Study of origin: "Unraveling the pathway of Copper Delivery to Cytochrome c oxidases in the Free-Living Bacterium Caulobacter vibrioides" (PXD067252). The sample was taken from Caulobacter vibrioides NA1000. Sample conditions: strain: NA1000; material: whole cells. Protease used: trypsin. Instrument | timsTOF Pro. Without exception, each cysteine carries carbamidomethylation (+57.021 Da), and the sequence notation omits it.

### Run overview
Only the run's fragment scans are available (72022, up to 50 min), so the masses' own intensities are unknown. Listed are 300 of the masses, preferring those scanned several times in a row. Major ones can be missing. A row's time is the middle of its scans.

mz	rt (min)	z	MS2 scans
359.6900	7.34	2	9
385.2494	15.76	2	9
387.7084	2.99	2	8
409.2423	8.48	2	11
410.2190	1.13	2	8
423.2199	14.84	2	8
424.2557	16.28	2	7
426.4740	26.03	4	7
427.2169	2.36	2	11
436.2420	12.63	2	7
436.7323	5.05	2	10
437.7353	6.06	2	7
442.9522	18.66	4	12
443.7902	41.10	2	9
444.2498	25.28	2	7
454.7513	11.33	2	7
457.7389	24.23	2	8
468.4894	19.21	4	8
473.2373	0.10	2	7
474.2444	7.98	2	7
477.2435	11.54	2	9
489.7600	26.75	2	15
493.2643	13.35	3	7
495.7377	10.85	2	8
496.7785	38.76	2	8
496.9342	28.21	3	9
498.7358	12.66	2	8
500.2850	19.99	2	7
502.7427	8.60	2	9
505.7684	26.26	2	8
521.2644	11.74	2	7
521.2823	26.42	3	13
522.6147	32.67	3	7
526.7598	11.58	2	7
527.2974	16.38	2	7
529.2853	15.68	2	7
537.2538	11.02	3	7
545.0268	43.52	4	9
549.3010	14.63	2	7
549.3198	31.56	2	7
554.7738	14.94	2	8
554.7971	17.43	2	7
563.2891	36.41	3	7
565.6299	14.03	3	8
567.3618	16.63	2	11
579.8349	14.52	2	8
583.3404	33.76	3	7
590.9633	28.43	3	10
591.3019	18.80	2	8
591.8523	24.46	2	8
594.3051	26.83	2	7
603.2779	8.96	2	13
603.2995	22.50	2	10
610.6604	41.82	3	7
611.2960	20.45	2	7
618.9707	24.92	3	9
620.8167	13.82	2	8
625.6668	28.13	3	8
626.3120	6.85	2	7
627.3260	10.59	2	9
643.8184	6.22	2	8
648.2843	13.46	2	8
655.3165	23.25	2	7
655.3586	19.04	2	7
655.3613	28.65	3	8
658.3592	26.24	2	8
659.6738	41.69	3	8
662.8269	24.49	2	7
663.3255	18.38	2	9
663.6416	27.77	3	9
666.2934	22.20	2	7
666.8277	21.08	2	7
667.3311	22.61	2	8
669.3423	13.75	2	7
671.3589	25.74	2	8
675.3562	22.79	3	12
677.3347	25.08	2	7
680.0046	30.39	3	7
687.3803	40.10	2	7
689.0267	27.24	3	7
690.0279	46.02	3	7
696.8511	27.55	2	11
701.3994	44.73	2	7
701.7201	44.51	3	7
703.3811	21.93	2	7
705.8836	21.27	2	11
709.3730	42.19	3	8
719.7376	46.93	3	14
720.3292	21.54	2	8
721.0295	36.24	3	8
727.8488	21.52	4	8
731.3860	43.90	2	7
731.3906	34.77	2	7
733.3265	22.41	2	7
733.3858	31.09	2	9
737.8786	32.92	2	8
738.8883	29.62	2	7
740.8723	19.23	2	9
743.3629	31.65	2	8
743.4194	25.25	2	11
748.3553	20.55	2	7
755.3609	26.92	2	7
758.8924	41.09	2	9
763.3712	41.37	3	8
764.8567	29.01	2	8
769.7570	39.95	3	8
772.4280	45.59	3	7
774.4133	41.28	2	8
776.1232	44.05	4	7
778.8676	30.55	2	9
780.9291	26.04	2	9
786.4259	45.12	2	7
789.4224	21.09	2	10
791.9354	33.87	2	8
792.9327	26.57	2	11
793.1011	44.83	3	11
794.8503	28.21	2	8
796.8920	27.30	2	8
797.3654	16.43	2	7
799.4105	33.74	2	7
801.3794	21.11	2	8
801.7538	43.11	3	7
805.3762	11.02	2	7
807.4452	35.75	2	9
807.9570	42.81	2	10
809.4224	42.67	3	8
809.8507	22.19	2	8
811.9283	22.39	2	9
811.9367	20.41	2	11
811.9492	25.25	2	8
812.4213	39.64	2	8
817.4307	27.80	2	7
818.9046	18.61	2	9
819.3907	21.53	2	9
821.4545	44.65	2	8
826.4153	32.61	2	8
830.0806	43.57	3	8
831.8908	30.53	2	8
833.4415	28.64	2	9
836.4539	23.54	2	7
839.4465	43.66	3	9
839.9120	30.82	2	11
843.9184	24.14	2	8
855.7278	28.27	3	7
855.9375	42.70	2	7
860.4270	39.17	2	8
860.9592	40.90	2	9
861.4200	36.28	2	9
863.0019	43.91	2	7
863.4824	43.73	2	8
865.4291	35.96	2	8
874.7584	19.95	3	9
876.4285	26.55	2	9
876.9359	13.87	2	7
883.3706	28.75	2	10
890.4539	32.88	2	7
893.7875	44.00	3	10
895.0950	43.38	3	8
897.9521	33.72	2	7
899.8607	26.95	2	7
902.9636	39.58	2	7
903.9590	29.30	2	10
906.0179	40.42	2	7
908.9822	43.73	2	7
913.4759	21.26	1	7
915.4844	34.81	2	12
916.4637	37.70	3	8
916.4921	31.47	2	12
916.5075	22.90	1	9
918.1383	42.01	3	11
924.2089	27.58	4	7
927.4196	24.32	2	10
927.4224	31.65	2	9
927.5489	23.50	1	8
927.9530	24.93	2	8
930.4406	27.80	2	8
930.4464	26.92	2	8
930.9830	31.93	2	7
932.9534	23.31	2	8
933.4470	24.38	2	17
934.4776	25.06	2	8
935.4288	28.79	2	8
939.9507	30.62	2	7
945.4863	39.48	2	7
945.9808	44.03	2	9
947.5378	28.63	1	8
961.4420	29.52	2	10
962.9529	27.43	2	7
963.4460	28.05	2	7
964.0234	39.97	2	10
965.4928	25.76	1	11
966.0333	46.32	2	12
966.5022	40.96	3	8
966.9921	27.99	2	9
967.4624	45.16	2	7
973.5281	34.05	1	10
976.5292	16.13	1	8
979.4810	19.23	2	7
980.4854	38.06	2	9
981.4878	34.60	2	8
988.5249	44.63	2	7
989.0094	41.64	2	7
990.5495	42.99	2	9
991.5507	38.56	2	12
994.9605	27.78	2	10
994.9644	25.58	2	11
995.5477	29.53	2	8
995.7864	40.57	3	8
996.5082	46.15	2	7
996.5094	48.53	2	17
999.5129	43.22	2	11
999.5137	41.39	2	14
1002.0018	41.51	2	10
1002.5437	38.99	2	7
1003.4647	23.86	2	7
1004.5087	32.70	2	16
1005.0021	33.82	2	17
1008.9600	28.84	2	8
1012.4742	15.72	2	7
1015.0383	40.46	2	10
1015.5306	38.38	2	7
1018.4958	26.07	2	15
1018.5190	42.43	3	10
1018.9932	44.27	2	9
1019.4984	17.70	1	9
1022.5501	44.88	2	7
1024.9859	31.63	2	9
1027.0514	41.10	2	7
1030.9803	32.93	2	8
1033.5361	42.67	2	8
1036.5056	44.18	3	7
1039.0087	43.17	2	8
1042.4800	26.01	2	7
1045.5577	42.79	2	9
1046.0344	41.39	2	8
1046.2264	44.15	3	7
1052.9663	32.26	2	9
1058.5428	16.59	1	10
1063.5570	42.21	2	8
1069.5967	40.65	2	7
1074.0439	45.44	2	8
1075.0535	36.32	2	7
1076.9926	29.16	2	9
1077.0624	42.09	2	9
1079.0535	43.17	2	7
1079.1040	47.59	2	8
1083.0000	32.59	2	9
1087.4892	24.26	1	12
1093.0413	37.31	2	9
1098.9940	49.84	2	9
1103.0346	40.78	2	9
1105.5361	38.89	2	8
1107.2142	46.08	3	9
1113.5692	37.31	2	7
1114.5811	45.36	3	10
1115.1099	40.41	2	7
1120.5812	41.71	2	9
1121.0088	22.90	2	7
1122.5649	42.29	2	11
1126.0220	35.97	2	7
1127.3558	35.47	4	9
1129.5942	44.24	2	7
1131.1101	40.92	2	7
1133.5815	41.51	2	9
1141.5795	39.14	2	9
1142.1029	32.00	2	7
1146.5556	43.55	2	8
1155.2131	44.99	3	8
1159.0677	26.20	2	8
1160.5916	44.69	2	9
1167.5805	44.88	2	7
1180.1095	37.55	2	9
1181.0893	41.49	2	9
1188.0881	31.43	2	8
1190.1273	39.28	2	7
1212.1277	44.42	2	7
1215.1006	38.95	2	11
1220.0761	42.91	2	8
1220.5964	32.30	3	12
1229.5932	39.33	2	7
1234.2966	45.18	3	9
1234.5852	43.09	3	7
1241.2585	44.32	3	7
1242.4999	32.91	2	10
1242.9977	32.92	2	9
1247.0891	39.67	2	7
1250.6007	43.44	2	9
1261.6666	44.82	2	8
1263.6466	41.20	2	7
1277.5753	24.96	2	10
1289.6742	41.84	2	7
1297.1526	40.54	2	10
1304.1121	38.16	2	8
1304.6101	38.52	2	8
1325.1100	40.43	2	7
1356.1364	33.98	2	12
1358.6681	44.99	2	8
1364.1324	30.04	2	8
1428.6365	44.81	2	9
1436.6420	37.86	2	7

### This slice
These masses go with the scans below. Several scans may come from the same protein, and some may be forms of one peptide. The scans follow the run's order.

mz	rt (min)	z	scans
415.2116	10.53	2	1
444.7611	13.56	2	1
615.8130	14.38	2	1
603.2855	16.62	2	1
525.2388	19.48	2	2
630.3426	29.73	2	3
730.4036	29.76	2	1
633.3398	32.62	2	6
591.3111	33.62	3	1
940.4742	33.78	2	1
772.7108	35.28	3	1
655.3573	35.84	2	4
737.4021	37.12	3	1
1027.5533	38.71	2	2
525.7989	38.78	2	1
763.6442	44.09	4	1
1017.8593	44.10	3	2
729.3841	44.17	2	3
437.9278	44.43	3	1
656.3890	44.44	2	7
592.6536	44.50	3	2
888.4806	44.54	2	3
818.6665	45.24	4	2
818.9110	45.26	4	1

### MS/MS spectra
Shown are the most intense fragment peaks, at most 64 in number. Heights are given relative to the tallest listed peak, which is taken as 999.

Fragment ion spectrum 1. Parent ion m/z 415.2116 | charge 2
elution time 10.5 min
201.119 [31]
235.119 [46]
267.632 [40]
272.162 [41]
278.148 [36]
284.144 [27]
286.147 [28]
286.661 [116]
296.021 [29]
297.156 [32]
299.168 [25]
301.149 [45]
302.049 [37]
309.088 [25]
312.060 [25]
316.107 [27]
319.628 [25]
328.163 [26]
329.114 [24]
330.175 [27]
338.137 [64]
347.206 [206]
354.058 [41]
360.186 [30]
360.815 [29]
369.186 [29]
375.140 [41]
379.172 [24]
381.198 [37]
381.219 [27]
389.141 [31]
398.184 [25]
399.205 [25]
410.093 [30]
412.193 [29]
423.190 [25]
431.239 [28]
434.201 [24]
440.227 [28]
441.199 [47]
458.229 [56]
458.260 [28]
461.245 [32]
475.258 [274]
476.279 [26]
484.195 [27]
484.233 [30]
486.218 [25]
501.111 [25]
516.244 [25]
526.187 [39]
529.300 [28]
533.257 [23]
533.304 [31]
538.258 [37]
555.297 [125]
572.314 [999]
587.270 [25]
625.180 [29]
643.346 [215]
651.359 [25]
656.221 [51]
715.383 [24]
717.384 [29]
Identified fragments: 278.148 y5-17(2+) | 286.661 y5(2+) | 297.156 internal APQ | 301.149 internal QTA | 330.175 y3-17 | 347.206 y3 | 458.229 y4-17 | 475.258 y4 | 555.297 y5-17 | 572.314 y5 | 643.346 y6
First choice: GEAPQTAR (99%)
Protein: Ribonuclease R (rnr, A0A0H3CAS2)

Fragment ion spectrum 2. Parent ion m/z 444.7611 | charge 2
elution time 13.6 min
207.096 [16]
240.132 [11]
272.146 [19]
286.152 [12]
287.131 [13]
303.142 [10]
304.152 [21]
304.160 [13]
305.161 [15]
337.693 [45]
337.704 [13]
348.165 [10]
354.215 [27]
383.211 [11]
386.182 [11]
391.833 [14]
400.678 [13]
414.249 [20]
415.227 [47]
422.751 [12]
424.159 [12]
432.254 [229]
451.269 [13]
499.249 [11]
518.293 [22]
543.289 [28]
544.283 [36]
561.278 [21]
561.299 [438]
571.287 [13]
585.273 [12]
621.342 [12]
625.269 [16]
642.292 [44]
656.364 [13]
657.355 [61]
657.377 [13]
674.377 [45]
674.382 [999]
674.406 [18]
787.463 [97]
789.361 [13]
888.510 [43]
Identified fragments: 272.146 y4-18(2+) | 286.152 y2-18 | 287.131 y2-17 | 304.160 y2 | 337.693 y5(2+) | 414.249 y3-18 | 415.227 y3-17 | 432.254 y3 | 543.289 y4-18 | 561.299 y4 | 656.364 y5-18 | 657.355 y5-17 | 674.382 y5 | 787.463 y6 | 888.510 p
First choice: TIIEKER (99%)
Protein: CTP synthase (pyrG, B8GW64)
Probably mixed in: VFGSDAHR, 2+, precursor 444.72. Ions: 383.211 y3 | 585.273 y5 | 642.292 y6 | 789.361 y7

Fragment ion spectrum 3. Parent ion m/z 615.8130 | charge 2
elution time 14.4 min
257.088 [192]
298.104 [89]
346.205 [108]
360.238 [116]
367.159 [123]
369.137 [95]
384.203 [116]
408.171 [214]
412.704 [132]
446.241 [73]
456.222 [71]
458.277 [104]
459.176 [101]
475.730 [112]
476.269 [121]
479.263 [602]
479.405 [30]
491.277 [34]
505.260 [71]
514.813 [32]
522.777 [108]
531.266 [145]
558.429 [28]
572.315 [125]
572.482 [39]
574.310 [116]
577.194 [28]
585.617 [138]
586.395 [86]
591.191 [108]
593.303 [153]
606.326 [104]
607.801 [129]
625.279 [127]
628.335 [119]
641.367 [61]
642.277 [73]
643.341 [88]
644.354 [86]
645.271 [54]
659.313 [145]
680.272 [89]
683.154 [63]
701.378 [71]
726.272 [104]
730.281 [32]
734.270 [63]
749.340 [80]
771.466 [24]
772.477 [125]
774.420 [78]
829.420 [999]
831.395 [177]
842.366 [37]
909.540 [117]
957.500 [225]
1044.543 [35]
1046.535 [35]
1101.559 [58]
Identified fragments: 384.203 b3-18 | 479.263 y9(2+) | 522.777 y10(2+) | 572.315 y5 | 642.277 b6-17 | 643.341 y6 | 659.313 b6 | 829.420 y8 | 957.500 y9 | 1044.543 y10
First choice: WSKGEAPQTAR (99%)
Protein: Ribonuclease R (rnr, A0A0H3CAS2)

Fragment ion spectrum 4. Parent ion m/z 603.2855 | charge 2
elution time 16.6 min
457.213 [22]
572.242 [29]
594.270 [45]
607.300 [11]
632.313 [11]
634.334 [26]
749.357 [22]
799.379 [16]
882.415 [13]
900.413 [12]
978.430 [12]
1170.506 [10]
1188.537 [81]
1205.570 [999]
Identified fragments: 457.213 b4 | 572.242 b5 | 634.334 y6 | 749.357 y7 | 799.379 b8 | 882.415 b9-18 | 900.413 b9 | 978.430 y9 | 1205.570 p
First choice: RANDDLGGTMR (90%)
Protein: CTP synthase (pyrG, B8GW64)

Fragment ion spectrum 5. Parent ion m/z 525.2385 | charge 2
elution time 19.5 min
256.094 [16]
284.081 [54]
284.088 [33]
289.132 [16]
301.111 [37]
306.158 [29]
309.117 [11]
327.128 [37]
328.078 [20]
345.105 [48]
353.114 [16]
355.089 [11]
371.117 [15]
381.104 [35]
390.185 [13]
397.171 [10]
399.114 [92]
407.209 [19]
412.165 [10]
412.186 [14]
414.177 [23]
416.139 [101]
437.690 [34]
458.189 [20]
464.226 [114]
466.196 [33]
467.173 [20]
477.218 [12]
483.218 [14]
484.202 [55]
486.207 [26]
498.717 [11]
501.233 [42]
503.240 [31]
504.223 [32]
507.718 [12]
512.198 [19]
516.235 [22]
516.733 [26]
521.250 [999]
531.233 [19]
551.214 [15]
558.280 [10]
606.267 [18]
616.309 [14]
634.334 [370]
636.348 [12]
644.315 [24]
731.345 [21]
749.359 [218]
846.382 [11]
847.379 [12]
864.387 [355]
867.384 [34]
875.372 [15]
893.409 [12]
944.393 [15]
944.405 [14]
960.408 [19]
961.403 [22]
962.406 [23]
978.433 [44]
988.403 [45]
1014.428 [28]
Against scan 4, the neutral mass is about 156.09 Da lighter. Recurring here: that scan's y6, y7 and y9. Shifted by that mass: scan 4's b4 to 301.111 (b3 here), b5 to 416.139 (b4 here).
Identified fragments: 284.088 b3-17 | 289.132 y2-17 | 301.111 b3 | 306.158 y2 | 345.105 internal NDD | 390.185 y3-17 | 399.114 b4-17 | 407.209 y3 | 416.139 b4 | 458.189 internal NDDL | 464.226 y4 | 503.240 y5-18 | 504.223 y5-17 | 512.198 b5-17 | 516.235 p-18(2+) | 516.733 p-17(2+) | 521.250 y5 | 634.334 y6 | 731.345 y7-18 | 749.359 y7 | 846.382 y8-18 | 864.387 y8 | 875.372 b9 | 960.408 y9-18 | 961.403 y9-17 | 962.406 y9-17 isotope | 978.433 y9
First choice: ANDDLGGTMR (99%)
Protein: CTP synthase (pyrG, B8GW64)

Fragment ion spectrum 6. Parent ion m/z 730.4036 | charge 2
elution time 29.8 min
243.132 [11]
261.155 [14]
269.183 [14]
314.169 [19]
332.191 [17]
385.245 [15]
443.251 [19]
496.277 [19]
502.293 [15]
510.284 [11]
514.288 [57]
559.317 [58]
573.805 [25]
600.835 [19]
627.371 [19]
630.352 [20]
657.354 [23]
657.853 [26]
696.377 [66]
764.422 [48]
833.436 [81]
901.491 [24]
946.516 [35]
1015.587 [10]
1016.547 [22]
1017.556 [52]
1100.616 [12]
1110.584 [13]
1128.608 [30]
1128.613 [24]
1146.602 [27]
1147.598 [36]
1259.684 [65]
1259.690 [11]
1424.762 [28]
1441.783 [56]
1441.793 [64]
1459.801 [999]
Identified fragments: 261.155 y2 | 314.169 internal IEA | 332.191 y3 | 443.251 b4 | 496.277 b5-18 | 502.293 y5 | 514.288 b5 | 559.317 y6 | 573.805 y11(2+) | 627.371 b6 | 630.352 y12(2+) | 657.354 b13(2+) | 657.853 b13(2+) isotope | 696.377 y7 | 764.422 b7 | 833.436 y8 | 901.491 b8 | 946.516 y9 | 1017.556 y10 | 1100.616 a11 | 1110.584 b11-18 | 1128.608 y11-18 | 1128.613 b11 | 1146.602 y11 | 1147.598 y11 isotope | 1259.684 y12 | 1459.801 p
First choice: SLIEALHHGGLANK (99%)
Protein: CTP synthase (pyrG, B8GW64)

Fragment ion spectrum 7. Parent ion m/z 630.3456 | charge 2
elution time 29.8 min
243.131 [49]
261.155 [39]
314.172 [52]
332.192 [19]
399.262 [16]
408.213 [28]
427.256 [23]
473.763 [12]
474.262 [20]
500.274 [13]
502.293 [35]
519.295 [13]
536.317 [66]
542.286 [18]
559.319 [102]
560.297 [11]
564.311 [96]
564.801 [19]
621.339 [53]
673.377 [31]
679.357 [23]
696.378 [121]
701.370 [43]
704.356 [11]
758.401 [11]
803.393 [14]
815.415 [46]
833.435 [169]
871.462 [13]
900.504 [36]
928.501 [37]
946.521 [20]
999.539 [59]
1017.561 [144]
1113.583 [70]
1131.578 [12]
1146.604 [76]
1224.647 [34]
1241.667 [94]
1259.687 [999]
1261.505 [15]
Compared with scan 6, this peptide measures about 200.12 Da lighter. The peaks in common include scan 6's y3, y5, y6, y7, y8, y9, y10 and y11. Moved by the same mass: scan 6's b4 to 243.131 (b2 here), b5 to 314.172 (b3 here), b6 to 427.256 (b4 here), b7 to 564.311 (b5 here), b8 to 701.370 (b6 here).
Identified fragments: 243.131 b2 | 261.155 y2 | 314.172 b3 | 332.192 y3 | 399.262 a4 | 408.213 b8(2+) | 427.256 b4 | 473.763 y9(2+) | 500.274 b10(2+) | 502.293 y5 | 536.317 a5 | 542.286 y6-17 | 559.319 y6 | 564.311 b5 | 564.801 y11-18(2+) | 621.339 p-18(2+) | 673.377 a6 | 679.357 y7-17 | 696.378 y7 | 701.370 b6 | 758.401 b7 | 815.415 b8 | 833.435 y8 | 900.504 a9 | 928.501 b9 | 946.521 y9 | 999.539 b10 | 1017.561 y10 | 1113.583 b11 | 1146.604 y11 | 1259.687 p
First choice: IEALHHGGLANK (99%)
Protein: CTP synthase (pyrG, B8GW64)

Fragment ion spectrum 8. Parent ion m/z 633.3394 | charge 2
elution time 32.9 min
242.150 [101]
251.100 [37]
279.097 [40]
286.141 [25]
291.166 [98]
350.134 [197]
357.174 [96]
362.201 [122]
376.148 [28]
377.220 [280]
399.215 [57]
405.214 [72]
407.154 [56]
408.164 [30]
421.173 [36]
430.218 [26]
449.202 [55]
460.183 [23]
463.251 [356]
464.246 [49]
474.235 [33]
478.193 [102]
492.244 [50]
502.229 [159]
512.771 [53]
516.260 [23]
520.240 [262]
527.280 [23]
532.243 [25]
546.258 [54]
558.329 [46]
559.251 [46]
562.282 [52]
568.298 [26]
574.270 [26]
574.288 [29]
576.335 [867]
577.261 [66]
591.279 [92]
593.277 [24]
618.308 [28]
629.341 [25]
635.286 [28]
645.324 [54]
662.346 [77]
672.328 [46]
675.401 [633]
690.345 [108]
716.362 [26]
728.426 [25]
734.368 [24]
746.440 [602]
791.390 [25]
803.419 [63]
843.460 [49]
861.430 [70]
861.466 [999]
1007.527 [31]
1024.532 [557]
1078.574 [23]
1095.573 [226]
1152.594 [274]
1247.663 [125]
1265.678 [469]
Identified fragments: 242.150 b3 | 251.100 internal YD-28 | 279.097 internal YD | 286.141 internal DAV | 291.166 y3 | 350.134 internal AYD | 362.201 y4 | 377.220 a4 | 405.214 b4 | 407.154 internal GAYD | 421.173 internal AYDA | 449.202 internal YDAV | 463.251 y5 | 492.244 a5 | 502.229 b5-18 | 512.771 y10(2+) | 520.240 b5 | 558.329 y6-18 | 576.335 y6 | 591.279 b6 | 662.346 a7 | 672.328 b7-18 | 675.401 y7 | 690.345 b7 | 728.426 y8-18 | 746.440 y8 | 843.460 y9-18 | 861.466 y9 | 1024.532 y10 | 1095.573 y11 | 1152.594 y12 | 1265.678 p
First choice: LGAYDAVLTAGSK (99%)
Protein: CTP synthase (pyrG, B8GW64)

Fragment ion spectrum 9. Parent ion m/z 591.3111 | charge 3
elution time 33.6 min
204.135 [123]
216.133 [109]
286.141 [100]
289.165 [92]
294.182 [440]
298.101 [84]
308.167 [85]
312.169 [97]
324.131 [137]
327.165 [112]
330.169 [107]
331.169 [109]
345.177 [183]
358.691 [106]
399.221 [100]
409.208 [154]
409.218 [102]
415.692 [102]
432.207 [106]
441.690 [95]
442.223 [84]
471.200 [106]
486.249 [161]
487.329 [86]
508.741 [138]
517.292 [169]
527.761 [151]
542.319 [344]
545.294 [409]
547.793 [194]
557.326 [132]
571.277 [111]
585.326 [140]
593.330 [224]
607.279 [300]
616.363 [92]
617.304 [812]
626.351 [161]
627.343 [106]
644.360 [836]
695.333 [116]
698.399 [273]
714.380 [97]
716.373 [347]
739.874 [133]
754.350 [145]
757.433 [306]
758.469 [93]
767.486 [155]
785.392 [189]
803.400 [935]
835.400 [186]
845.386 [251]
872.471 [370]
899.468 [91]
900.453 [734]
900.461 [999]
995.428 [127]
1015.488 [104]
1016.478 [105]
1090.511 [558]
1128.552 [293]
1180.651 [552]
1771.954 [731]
Identified fragments: 216.133 b2 | 294.182 y2 | 324.131 internal AHD | 327.165 b3-18 | 345.177 b3 | 358.691 y6(2+) | 409.208 y3 | 432.207 b4 | 442.223 y8-17(2+) | 471.200 internal AHDF | 545.294 b5 | 607.279 internal PSVAHD | 616.363 a6 | 617.304 y5 | 626.351 b6-18 | 627.343 b6-17 | 644.360 b6 | 714.380 y13(2+) | 716.373 y6 | 739.874 b14(2+) | 757.433 b7 | 785.392 y7-18 | 803.400 y7 | 872.471 b8 | 900.461 y8 | 1015.488 y9 | 1128.552 y10
First choice: SKESLVLDPSVAHDFK (99%)
Protein: Ribonuclease R (rnr, A0A0H3CAS2)

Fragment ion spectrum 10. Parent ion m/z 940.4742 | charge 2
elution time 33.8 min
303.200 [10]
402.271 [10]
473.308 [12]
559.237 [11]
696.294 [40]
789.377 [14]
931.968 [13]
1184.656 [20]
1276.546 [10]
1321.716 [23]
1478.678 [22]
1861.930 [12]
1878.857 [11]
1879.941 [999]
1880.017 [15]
Identified fragments: 303.200 y3 | 402.271 y4 | 473.308 y5 | 559.237 b5 | 696.294 b6 | 789.377 b15(2+) | 931.968 p-17(2+) | 1184.656 y12 | 1276.546 b12-18 | 1321.716 y13 | 1478.678 b14 | 1879.941 p
First choice: DDTVQHPDGEVTIAVVGK (90%)
Protein: CTP synthase (pyrG, B8GW64)

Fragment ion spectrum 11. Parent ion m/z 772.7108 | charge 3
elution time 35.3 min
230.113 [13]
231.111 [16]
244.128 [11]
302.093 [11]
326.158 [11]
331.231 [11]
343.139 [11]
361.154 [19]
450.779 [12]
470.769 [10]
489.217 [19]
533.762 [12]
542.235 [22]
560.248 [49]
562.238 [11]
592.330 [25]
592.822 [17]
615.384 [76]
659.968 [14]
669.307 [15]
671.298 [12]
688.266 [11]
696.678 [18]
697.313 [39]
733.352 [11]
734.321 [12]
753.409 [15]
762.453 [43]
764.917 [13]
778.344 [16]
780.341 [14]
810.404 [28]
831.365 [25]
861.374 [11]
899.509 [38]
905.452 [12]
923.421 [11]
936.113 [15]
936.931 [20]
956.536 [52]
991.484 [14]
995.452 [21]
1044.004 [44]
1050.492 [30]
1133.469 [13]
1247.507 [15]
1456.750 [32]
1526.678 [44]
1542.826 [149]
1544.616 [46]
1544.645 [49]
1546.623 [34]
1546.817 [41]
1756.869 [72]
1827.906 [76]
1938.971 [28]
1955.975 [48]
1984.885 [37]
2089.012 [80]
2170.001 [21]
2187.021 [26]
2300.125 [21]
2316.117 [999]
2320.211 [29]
Identified fragments: 230.113 b2 | 331.231 y3 | 343.139 b3-18 | 361.154 b3 | 489.217 b4 | 542.235 b5-18 | 560.248 b5 | 592.330 y11(2+) | 615.384 y6 | 697.313 b6 | 762.453 y7 | 810.404 y15(2+) | 899.509 y8 | 905.452 y17-18(2+) | 956.536 y9 | 1044.004 y19(2+) | 1133.469 b10 | 1247.507 b11 | 1456.750 y14 | 1756.869 y16 | 1827.906 y17 | 1938.971 y18-17 | 1955.975 y18 | 2170.001 b20 | 2316.117 p
First choice: TQMQAHYSADNIGHFGLNLAK (99%)
Protein: Ribonuclease R (rnr, A0A0H3CAS2)

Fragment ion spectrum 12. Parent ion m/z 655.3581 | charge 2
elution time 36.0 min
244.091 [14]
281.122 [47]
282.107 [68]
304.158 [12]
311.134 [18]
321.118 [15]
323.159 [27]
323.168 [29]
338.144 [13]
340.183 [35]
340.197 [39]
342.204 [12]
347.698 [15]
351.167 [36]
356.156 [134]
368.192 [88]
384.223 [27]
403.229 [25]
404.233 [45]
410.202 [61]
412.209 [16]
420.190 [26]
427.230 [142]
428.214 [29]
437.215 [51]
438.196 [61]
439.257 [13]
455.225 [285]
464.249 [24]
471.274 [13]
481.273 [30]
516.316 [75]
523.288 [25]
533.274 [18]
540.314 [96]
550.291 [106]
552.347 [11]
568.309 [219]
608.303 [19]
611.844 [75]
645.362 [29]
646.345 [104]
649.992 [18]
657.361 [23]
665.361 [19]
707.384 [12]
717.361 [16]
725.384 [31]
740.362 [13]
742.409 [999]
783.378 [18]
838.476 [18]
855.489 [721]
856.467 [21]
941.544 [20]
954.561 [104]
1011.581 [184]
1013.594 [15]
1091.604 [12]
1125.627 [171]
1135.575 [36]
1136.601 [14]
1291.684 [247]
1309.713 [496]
Identified fragments: 281.122 b3-18 | 282.107 b3-17 | 304.158 y2 | 338.144 b4-18 | 342.204 internal EIV | 356.156 b4 | 368.192 internal PNGV | 384.223 internal NGVL | 403.229 y3 | 427.230 a5 | 437.215 b5-18 | 438.196 b5-17 | 439.257 internal VLPE | 455.225 b5 | 481.273 internal PNGVL | 516.316 y4 | 540.314 a6 | 568.309 b6 | 611.844 y11(2+) | 645.362 y5 | 665.361 b7 | 725.384 y6-17 | 742.409 y6 | 855.489 y7 | 954.561 y8 | 1011.581 y9 | 1125.627 y10 | 1309.713 p
First choice: SPNGVLPEIVER (99%)
Protein: CTP synthase (pyrG, B8GW64)

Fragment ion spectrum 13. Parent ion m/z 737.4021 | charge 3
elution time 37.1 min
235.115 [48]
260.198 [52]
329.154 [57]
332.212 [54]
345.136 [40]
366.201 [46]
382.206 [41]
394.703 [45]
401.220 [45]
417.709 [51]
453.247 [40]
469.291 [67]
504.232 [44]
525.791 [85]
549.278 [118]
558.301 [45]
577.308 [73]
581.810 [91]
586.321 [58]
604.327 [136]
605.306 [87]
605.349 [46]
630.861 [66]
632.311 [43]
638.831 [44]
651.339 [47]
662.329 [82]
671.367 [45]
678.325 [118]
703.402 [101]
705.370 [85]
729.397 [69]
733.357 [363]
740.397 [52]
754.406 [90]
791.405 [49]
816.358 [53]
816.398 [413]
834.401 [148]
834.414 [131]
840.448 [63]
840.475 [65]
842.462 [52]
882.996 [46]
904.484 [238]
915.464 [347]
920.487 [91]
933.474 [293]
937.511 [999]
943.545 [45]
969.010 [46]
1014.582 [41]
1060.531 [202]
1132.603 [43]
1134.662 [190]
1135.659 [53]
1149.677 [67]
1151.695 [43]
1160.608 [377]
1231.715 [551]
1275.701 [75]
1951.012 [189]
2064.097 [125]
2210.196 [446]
Identified fragments: 260.198 y2 | 329.154 b3 | 417.709 b8(2+) | 525.791 y9(2+) | 549.278 internal PHVTN | 577.308 a5 | 586.321 y5-18 | 604.327 y5 | 605.306 b5 | 630.861 y11-17(2+) | 662.329 b6 | 678.325 internal PHVTNE | 703.402 y6 | 705.370 a7 | 733.357 b7 | 754.406 b14(2+) | 816.398 b8-18 | 834.414 b8 | 840.448 y7 | 915.464 b9-18 | 920.487 y8-17 | 933.474 b9 | 937.511 y8 | 1149.677 y10 | 1160.608 b11 | 1951.012 b18 | 2064.097 b19 | 2210.196 p
First choice: RGDYLGATVQVIPHVTNEIK (99%)
Protein: CTP synthase (pyrG, B8GW64)

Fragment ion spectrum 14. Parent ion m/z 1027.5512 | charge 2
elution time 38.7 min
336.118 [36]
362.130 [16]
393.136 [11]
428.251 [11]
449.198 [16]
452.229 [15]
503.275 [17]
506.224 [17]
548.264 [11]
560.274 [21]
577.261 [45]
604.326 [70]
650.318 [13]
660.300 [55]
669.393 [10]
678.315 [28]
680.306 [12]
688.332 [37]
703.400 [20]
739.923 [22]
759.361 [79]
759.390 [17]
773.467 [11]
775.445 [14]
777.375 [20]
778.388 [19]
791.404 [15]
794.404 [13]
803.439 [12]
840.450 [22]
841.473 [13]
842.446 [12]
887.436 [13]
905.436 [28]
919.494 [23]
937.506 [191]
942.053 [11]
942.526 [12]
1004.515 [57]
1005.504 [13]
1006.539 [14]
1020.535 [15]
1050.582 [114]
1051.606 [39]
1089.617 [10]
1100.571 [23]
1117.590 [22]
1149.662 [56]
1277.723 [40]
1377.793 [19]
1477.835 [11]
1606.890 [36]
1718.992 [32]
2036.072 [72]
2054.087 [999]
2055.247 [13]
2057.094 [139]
Compared with scan 13, the neutral mass is about 156.10 Da lighter. The peaks in common include that scan's y5, y6, y7, y8 and y10. Moved by the same mass: that scan's b5 to 449.198 (b4 here), b6 to 506.224 (b5 here), b7 to 577.261 (b6 here), b8 to 678.315 (b7 here), b9 to 777.375 (b8 here).
Identified fragments: 336.118 b3 | 428.251 internal TVQV | 449.198 b4 | 503.275 y4 | 506.224 b5 | 577.261 b6 | 604.326 y5 | 650.318 a7 | 660.300 b7-18 | 678.315 b7 | 703.400 y6 | 759.361 b8-18 | 777.375 b8 | 803.439 y15(2+) | 840.450 y7 | 887.436 b9-18 | 905.436 b9 | 919.494 y8-18 | 937.506 y8 | 1004.515 b10 | 1050.582 y9 | 1100.571 b11-17 | 1117.590 b11 | 1149.662 y10 | 1277.723 y11 | 1477.835 y13 | 1718.992 y16 | 2054.087 p
First choice: GDYLGATVQVIPHVTNEIK (99%)
Protein: CTP synthase (pyrG, B8GW64)

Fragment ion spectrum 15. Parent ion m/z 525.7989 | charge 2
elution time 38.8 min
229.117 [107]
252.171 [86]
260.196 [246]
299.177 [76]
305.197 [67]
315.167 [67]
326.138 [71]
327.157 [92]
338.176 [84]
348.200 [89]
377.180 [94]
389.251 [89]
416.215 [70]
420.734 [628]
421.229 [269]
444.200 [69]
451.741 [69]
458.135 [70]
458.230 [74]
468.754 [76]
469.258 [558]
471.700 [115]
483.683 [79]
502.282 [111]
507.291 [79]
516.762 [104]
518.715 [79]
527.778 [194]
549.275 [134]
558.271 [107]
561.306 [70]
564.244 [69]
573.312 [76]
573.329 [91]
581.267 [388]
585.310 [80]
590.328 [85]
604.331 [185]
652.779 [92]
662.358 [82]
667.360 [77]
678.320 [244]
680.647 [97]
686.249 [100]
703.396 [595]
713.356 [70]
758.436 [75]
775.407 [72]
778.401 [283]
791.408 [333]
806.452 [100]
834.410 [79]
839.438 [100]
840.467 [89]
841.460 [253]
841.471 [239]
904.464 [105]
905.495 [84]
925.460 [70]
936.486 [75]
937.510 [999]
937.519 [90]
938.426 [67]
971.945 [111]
Against scan 14, the neutral mass is about 1003.50 Da lighter. Shared peaks include that scan's y5, y6, y7 and y8.
Identified fragments: 260.196 y2 | 315.167 internal VTN | 348.200 b3 | 420.734 y7(2+) | 469.258 y8(2+) | 549.275 internal PHVTN | 604.331 y5 | 662.358 b6 | 678.320 internal PHVTNE | 703.396 y6 | 791.408 b7 | 840.467 y7 | 937.510 y8
First choice: IPHVTNEIK (99%)
Protein: CTP synthase (pyrG, B8GW64)

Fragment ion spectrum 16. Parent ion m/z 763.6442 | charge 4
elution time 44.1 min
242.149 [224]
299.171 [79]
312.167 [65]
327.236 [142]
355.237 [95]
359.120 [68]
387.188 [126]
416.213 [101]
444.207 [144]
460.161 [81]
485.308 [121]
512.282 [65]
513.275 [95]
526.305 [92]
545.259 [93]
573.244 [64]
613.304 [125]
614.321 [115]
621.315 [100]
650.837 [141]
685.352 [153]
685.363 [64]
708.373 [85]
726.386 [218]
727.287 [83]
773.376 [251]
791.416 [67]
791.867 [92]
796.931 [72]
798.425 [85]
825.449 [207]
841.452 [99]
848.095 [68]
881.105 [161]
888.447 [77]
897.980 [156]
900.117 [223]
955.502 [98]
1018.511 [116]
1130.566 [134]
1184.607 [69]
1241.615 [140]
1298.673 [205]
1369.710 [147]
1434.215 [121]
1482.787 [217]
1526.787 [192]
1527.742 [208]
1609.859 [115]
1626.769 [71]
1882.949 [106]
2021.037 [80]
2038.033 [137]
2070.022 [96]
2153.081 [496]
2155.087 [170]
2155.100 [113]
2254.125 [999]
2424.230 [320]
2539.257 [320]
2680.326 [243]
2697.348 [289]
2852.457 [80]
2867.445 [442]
Identified fragments: 242.149 b3 | 327.236 a4 | 355.237 b4 | 359.120 internal DQD | 387.188 internal LGTD | 416.213 internal KDTA | 513.275 y9(2+) | 613.304 y5 | 621.315 y11(2+) | 685.352 b8 | 708.373 y6-18 | 726.386 y6 | 796.931 y14-18(2+) | 798.425 b9 | 825.449 y7 | 841.452 y15(2+) | 897.980 y16(2+) | 955.502 y17(2+) | 1241.615 y11 | 1369.710 y12 | 1434.215 y27(2+) | 1482.787 y13 | 2021.037 y18-17 | 2038.033 y18 | 2153.081 y19 | 2254.125 y20 | 2424.230 y22 | 2539.257 y23 | 2680.326 y25-17 | 2697.348 y25 | 2867.445 y27
First choice: ALGLGTDGLTDQDIAQIKDTAEVITHAER (99%)
Protein: Ribonuclease R (rnr, A0A0H3CAS2)

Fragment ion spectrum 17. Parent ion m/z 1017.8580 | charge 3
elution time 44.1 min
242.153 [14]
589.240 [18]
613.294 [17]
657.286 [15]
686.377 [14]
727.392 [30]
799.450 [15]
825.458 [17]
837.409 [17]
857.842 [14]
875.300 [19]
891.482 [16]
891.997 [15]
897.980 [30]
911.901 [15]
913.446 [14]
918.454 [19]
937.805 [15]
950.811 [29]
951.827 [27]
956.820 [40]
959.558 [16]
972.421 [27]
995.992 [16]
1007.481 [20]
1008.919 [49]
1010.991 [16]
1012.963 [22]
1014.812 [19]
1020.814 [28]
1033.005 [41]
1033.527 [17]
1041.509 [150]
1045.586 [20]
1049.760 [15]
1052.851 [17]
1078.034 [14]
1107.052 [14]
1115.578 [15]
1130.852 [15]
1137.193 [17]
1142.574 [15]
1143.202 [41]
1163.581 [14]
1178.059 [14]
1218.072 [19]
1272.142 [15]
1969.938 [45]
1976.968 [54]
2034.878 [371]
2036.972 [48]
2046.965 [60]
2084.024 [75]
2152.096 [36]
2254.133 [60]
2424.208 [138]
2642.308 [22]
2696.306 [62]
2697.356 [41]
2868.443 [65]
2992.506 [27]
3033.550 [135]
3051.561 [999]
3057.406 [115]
Same neutral mass as scan 16, in a different charge state and at about the same time. Shared peaks include that scan's b3, y5, y7, y16(2+), y20, y22 and y25.
Identified fragments: 242.153 b3 | 613.294 y5 | 825.458 y7 | 897.980 y16(2+) | 1142.574 b12 | 1163.581 b23(2+) | 2254.133 y20 | 2424.208 y22 | 2697.356 y25 | 3051.561 p
First choice: ALGLGTDGLTDQDIAQIKDTAEVITHAER (90%)
Protein: Ribonuclease R (rnr, A0A0H3CAS2)

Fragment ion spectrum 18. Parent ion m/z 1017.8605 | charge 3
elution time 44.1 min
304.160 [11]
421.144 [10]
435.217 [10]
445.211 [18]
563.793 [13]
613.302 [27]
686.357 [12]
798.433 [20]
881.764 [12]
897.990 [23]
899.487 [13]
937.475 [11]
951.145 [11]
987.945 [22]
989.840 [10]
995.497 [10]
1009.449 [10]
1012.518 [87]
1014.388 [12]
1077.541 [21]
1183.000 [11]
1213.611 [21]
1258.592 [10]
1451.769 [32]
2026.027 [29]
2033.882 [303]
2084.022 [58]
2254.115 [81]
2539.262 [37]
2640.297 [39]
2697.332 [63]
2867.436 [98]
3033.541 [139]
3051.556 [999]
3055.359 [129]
The same precursor as scan 17 and at about the same time. Recurring here: that scan's y5, y16(2+), y20 and y25.
Identified fragments: 304.160 y2 | 563.793 y10(2+) | 613.302 y5 | 798.433 b9 | 897.990 y16(2+) | 899.487 b10 | 937.475 y8-17 | 2254.115 y20 | 2539.262 y23 | 2640.297 y24 | 2697.332 y25 | 2867.436 y27 | 3051.556 p
First choice: ALGLGTDGLTDQDIAQIKDTAEVITHAER (90%)
Protein: Ribonuclease R (rnr, A0A0H3CAS2)

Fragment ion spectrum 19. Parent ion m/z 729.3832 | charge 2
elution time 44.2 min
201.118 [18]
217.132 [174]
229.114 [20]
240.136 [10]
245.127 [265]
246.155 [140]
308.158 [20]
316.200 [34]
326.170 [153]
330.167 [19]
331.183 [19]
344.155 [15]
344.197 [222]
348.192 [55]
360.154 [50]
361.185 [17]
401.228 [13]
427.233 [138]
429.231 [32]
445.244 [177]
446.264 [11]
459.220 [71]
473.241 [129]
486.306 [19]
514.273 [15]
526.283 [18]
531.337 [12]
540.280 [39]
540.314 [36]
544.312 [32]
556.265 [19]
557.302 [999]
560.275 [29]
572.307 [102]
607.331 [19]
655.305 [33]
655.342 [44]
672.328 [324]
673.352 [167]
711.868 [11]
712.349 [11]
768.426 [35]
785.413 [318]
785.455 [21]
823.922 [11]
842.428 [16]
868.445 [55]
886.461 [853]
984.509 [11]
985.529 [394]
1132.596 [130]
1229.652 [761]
Identified fragments: 217.132 internal PF-28 | 245.127 internal PF | 246.155 y2 | 308.158 b3-18 | 326.170 b3 | 330.167 internal TID | 344.155 y3-17 | 344.197 internal PFV | 348.192 internal FVT | 361.185 y3 | 429.231 internal VTID | 445.244 a4 | 473.241 b4 | 540.280 y5-17 | 544.312 a5 | 557.302 y5 | 572.307 b5 | 655.305 y6-17 | 655.342 b6-18 | 672.328 y6 | 673.352 b6 | 768.426 b7-18 | 785.413 y7 | 868.445 y8-18 | 886.461 y8 | 985.529 y9 | 1132.596 y10 | 1229.652 y11
First choice: DLPFVTIDPVDAR (99%)
Protein: Ribonuclease R (rnr, A0A0H3CAS2)

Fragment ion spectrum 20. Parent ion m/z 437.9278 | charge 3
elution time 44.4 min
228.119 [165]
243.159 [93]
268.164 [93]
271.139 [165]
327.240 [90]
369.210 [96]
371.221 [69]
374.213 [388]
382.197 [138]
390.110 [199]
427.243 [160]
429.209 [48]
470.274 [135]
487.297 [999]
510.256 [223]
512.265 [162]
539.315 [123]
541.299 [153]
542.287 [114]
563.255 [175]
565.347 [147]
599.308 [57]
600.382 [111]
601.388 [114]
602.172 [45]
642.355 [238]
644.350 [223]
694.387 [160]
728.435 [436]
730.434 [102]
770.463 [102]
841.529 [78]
Identified fragments: 374.213 y3 | 470.274 y4-17 | 487.297 y4 | 600.382 y5 | 694.387 b9-18 | 728.435 y7 | 841.529 y8
First choice: GLASAALGALLQAR (90%)
Protein: CTP synthase (pyrG, B8GW64)

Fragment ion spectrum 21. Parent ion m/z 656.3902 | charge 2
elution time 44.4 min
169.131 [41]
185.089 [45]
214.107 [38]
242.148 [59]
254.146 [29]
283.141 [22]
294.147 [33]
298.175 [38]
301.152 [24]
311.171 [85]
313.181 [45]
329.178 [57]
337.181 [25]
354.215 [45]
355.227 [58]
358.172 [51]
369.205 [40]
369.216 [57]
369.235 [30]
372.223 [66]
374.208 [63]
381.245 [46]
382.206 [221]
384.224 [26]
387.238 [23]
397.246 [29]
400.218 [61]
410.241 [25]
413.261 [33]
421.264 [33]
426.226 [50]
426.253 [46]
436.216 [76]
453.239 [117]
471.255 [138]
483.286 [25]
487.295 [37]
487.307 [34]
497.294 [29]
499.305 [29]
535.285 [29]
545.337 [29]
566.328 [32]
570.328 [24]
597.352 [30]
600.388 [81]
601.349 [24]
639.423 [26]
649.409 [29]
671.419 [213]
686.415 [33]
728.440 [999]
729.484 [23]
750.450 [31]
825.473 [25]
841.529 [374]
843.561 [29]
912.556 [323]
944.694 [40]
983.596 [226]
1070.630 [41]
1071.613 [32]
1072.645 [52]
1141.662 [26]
The same neutral mass as scan 20, in a different charge state and at about the same time. Shared peaks include scan 20's y3, y4, y5, y7 and y8.
Identified fragments: 242.148 b3 | 301.152 internal ASAA | 311.171 b4-18 | 329.178 b4 | 372.223 a5 | 374.208 y3 | 382.206 b5-18 | 400.218 b5 | 421.264 y8(2+) | 453.239 b6-18 | 471.255 b6 | 487.295 y4 | 566.328 b7-18 | 600.388 y5 | 671.419 y6 | 728.440 y7 | 825.473 b10 | 841.529 y8 | 912.556 y9 | 983.596 y10 | 1070.630 y11 | 1141.662 y12
First choice: GLASAALGALLQAR (99%)
Protein: CTP synthase (pyrG, B8GW64)

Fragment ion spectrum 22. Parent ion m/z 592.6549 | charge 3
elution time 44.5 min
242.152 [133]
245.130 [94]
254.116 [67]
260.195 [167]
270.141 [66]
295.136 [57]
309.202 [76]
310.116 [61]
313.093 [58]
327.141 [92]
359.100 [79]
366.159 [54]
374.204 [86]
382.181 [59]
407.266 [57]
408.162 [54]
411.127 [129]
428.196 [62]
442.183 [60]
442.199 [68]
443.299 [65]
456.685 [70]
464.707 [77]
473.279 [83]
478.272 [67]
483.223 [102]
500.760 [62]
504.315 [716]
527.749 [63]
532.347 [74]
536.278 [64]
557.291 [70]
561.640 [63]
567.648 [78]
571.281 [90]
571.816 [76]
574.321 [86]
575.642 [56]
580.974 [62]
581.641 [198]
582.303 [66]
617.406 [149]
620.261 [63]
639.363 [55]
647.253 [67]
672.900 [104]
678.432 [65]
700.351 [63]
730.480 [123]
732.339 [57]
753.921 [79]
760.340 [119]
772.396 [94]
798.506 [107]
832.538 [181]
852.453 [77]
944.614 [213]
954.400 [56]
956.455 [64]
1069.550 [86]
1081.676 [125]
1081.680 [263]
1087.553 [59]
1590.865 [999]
Identified fragments: 245.130 internal PF | 260.195 y2 | 309.202 y5(2+) | 407.266 y3 | 408.162 b7-17(2+) | 464.707 b8-17(2+) | 504.315 y4 | 571.281 b10-18(2+) | 617.406 y5 | 730.480 y6 | 944.614 y8 | 1081.676 y9 | 1590.865 y13
First choice: GQSCYVHLTLLPFIK (99%)
Protein: CTP synthase (pyrG, B8GW64)

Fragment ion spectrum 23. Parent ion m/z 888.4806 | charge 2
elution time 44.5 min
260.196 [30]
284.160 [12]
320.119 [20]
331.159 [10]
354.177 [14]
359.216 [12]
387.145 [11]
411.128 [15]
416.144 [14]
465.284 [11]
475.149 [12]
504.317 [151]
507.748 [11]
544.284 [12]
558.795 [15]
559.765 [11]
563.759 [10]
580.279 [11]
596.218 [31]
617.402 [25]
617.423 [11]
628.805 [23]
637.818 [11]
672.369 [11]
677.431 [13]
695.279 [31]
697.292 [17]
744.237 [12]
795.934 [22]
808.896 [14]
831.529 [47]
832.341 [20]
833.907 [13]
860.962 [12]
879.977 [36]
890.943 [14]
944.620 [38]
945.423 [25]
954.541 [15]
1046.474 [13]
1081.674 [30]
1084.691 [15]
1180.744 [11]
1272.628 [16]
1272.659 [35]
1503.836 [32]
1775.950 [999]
Same neutral mass as scan 22, in a different charge state and at about the same time. Recurring here: that scan's y2, y4, y5, y8 and y9.
Identified fragments: 260.196 y2 | 465.284 internal HLTL | 504.317 y4 | 580.279 b10(2+) | 596.218 b5 | 617.402 y5 | 695.279 b6 | 795.934 y13(2+) | 831.529 y7 | 832.341 b7 | 944.620 y8 | 945.423 b8 | 1046.474 b9 | 1081.674 y9 | 1180.744 y10 | 1272.628 b11 | 1503.836 y12 | 1775.950 p
First choice: GQSCYVHLTLLPFIK (99%)
Protein: CTP synthase (pyrG, B8GW64)

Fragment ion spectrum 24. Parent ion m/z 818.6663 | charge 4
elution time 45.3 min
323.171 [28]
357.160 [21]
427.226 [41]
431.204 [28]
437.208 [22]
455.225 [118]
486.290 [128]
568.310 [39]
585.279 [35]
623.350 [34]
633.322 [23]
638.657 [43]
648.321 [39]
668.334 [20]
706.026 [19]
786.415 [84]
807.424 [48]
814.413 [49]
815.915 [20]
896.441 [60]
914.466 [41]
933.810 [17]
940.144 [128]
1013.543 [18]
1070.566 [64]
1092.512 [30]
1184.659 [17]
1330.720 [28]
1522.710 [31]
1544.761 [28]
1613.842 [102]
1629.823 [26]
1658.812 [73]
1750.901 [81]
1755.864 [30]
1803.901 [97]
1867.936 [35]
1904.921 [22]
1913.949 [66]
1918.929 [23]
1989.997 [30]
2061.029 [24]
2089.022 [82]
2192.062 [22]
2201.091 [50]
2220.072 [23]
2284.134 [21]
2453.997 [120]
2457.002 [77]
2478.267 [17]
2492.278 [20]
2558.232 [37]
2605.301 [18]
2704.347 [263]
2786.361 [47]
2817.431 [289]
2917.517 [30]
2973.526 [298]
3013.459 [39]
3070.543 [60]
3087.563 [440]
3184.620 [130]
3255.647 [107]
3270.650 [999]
Compared with scan 12, this peptide measures about 1961.93 Da heavier. The peaks in common include that scan's b5 and b6. Shifted by that mass: scan 12's y4 to 2478.267 (y20 here), y6 to 2704.347 (y22 here), y7 to 2817.431 (y23 here), y9 to 2973.526 (y25 here), y10 to 3087.563 (y26 here).
Identified fragments: 427.226 a5 | 431.204 internal PWF | 437.208 b5-18 | 455.225 b5 | 486.290 y4 | 568.310 b6 | 623.350 y5 | 786.415 y6 | 807.424 y13(2+) | 814.413 p-17(4+) | 914.466 y7 | 1013.543 y8 | 1070.566 y9 | 1330.720 y11 | 1613.842 y13 | 1658.812 b15 | 1750.901 y14 | 1755.864 b16 | 2061.029 a18 | 2089.022 b18 | 2478.267 y20 | 2704.347 y22 | 2786.361 b24 | 2817.431 y23 | 2973.526 y25 | 3070.543 y26-17 | 3087.563 y26 | 3184.620 y27
First choice: SPNGVLPEIVERDDHPWFIGVQYHPELK (99%)
Protein: CTP synthase (pyrG, B8GW64)

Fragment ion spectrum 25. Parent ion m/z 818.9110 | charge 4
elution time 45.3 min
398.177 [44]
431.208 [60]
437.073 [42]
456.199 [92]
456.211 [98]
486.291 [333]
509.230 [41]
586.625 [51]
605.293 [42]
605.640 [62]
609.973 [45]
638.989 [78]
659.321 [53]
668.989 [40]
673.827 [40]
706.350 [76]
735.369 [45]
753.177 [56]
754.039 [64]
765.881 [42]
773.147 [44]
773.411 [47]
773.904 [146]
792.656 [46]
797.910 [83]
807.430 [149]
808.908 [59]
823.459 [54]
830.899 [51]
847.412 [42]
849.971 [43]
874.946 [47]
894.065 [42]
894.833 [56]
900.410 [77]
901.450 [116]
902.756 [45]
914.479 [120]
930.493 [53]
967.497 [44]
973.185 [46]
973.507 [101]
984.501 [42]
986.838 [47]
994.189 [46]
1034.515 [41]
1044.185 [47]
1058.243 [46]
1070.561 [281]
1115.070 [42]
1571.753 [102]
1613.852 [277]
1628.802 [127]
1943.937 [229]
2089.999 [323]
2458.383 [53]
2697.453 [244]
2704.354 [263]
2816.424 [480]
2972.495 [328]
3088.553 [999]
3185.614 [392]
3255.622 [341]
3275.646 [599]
Compared with scan 24, the neutral mass is about 0.98 Da heavier. Recurring here: that scan's y4, y7, y9, y13, y13(2+) and y22. Moved by the same mass: that scan's b5 to 456.211, b18 to 2089.999, y26 to 3088.553, y27 to 3185.614.
Identified fragments: 431.208 internal PWF | 456.211 b5 | 486.291 y4 | 754.039 b20(3+) | 807.430 y13(2+) | 914.479 y7 | 1070.561 y9 | 1613.852 y13 | 2089.999 b18 | 2704.354 y22 | 3088.553 y26 | 3185.614 y27
First choice: SPN[+0.9840]GVLPEIVERDDHPWFIGVQYHPELK (85%)
Protein: CTP synthase (pyrG, B8GW64)

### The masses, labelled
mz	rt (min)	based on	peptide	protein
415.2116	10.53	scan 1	GEAPQTAR	rnr
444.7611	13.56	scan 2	TIIEKER	pyrG
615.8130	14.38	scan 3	WSKGEAPQTAR	rnr
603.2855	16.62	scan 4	RANDDLGGTMR	pyrG
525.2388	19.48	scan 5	ANDDLGGTMR	pyrG
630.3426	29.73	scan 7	IEALHHGGLANK	pyrG
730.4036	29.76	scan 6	SLIEALHHGGLANK	pyrG
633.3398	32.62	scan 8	LGAYDAVLTAGSK	pyrG
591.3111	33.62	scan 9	SKESLVLDPSVAHDFK	rnr
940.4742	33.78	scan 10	DDTVQHPDGEVTIAVVGK	pyrG
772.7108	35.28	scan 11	TQMQAHYSADNIGHFGLNLAK	rnr
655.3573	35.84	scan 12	SPNGVLPEIVER	pyrG
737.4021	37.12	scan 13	RGDYLGATVQVIPHVTNEIK	pyrG
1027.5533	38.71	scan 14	GDYLGATVQVIPHVTNEIK	pyrG
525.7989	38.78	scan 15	IPHVTNEIK	pyrG
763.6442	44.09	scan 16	ALGLGTDGLTDQDIAQIKDTAEVITHAER	rnr
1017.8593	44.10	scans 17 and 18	ALGLGTDGLTDQDIAQIKDTAEVITHAER	rnr
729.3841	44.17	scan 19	DLPFVTIDPVDAR	rnr
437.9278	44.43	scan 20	GLASAALGALLQAR	pyrG
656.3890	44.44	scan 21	GLASAALGALLQAR	pyrG
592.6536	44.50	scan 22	GQSCYVHLTLLPFIK	pyrG
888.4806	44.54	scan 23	GQSCYVHLTLLPFIK	pyrG
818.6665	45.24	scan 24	SPNGVLPEIVERDDHPWFIGVQYHPELK	pyrG
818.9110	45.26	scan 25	SPN[+0.9840]GVLPEIVERDDHPWFIGVQYHPELK	pyrG

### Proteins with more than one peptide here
- Scans 1, 3, 9, 11, 16, 17, 18 and 19: 6 peptides of Ribonuclease R (rnr, A0A0H3CAS2). These scans cover residues 178-193, 267-279, 512-522, 546-566 and 589-617 of its 760 residues.
- Scans 2, 4, 5, 6, 7, 8, 10, 12, 13, 14, 15, 20, 21, 22, 23, 24 and 25: 14 peptides of CTP synthase (pyrG, B8GW64). These scans cover residues 18-31, 97-123, 172-186, 286-303, 313-326, 437-460 and 499-526 of its 550 residues.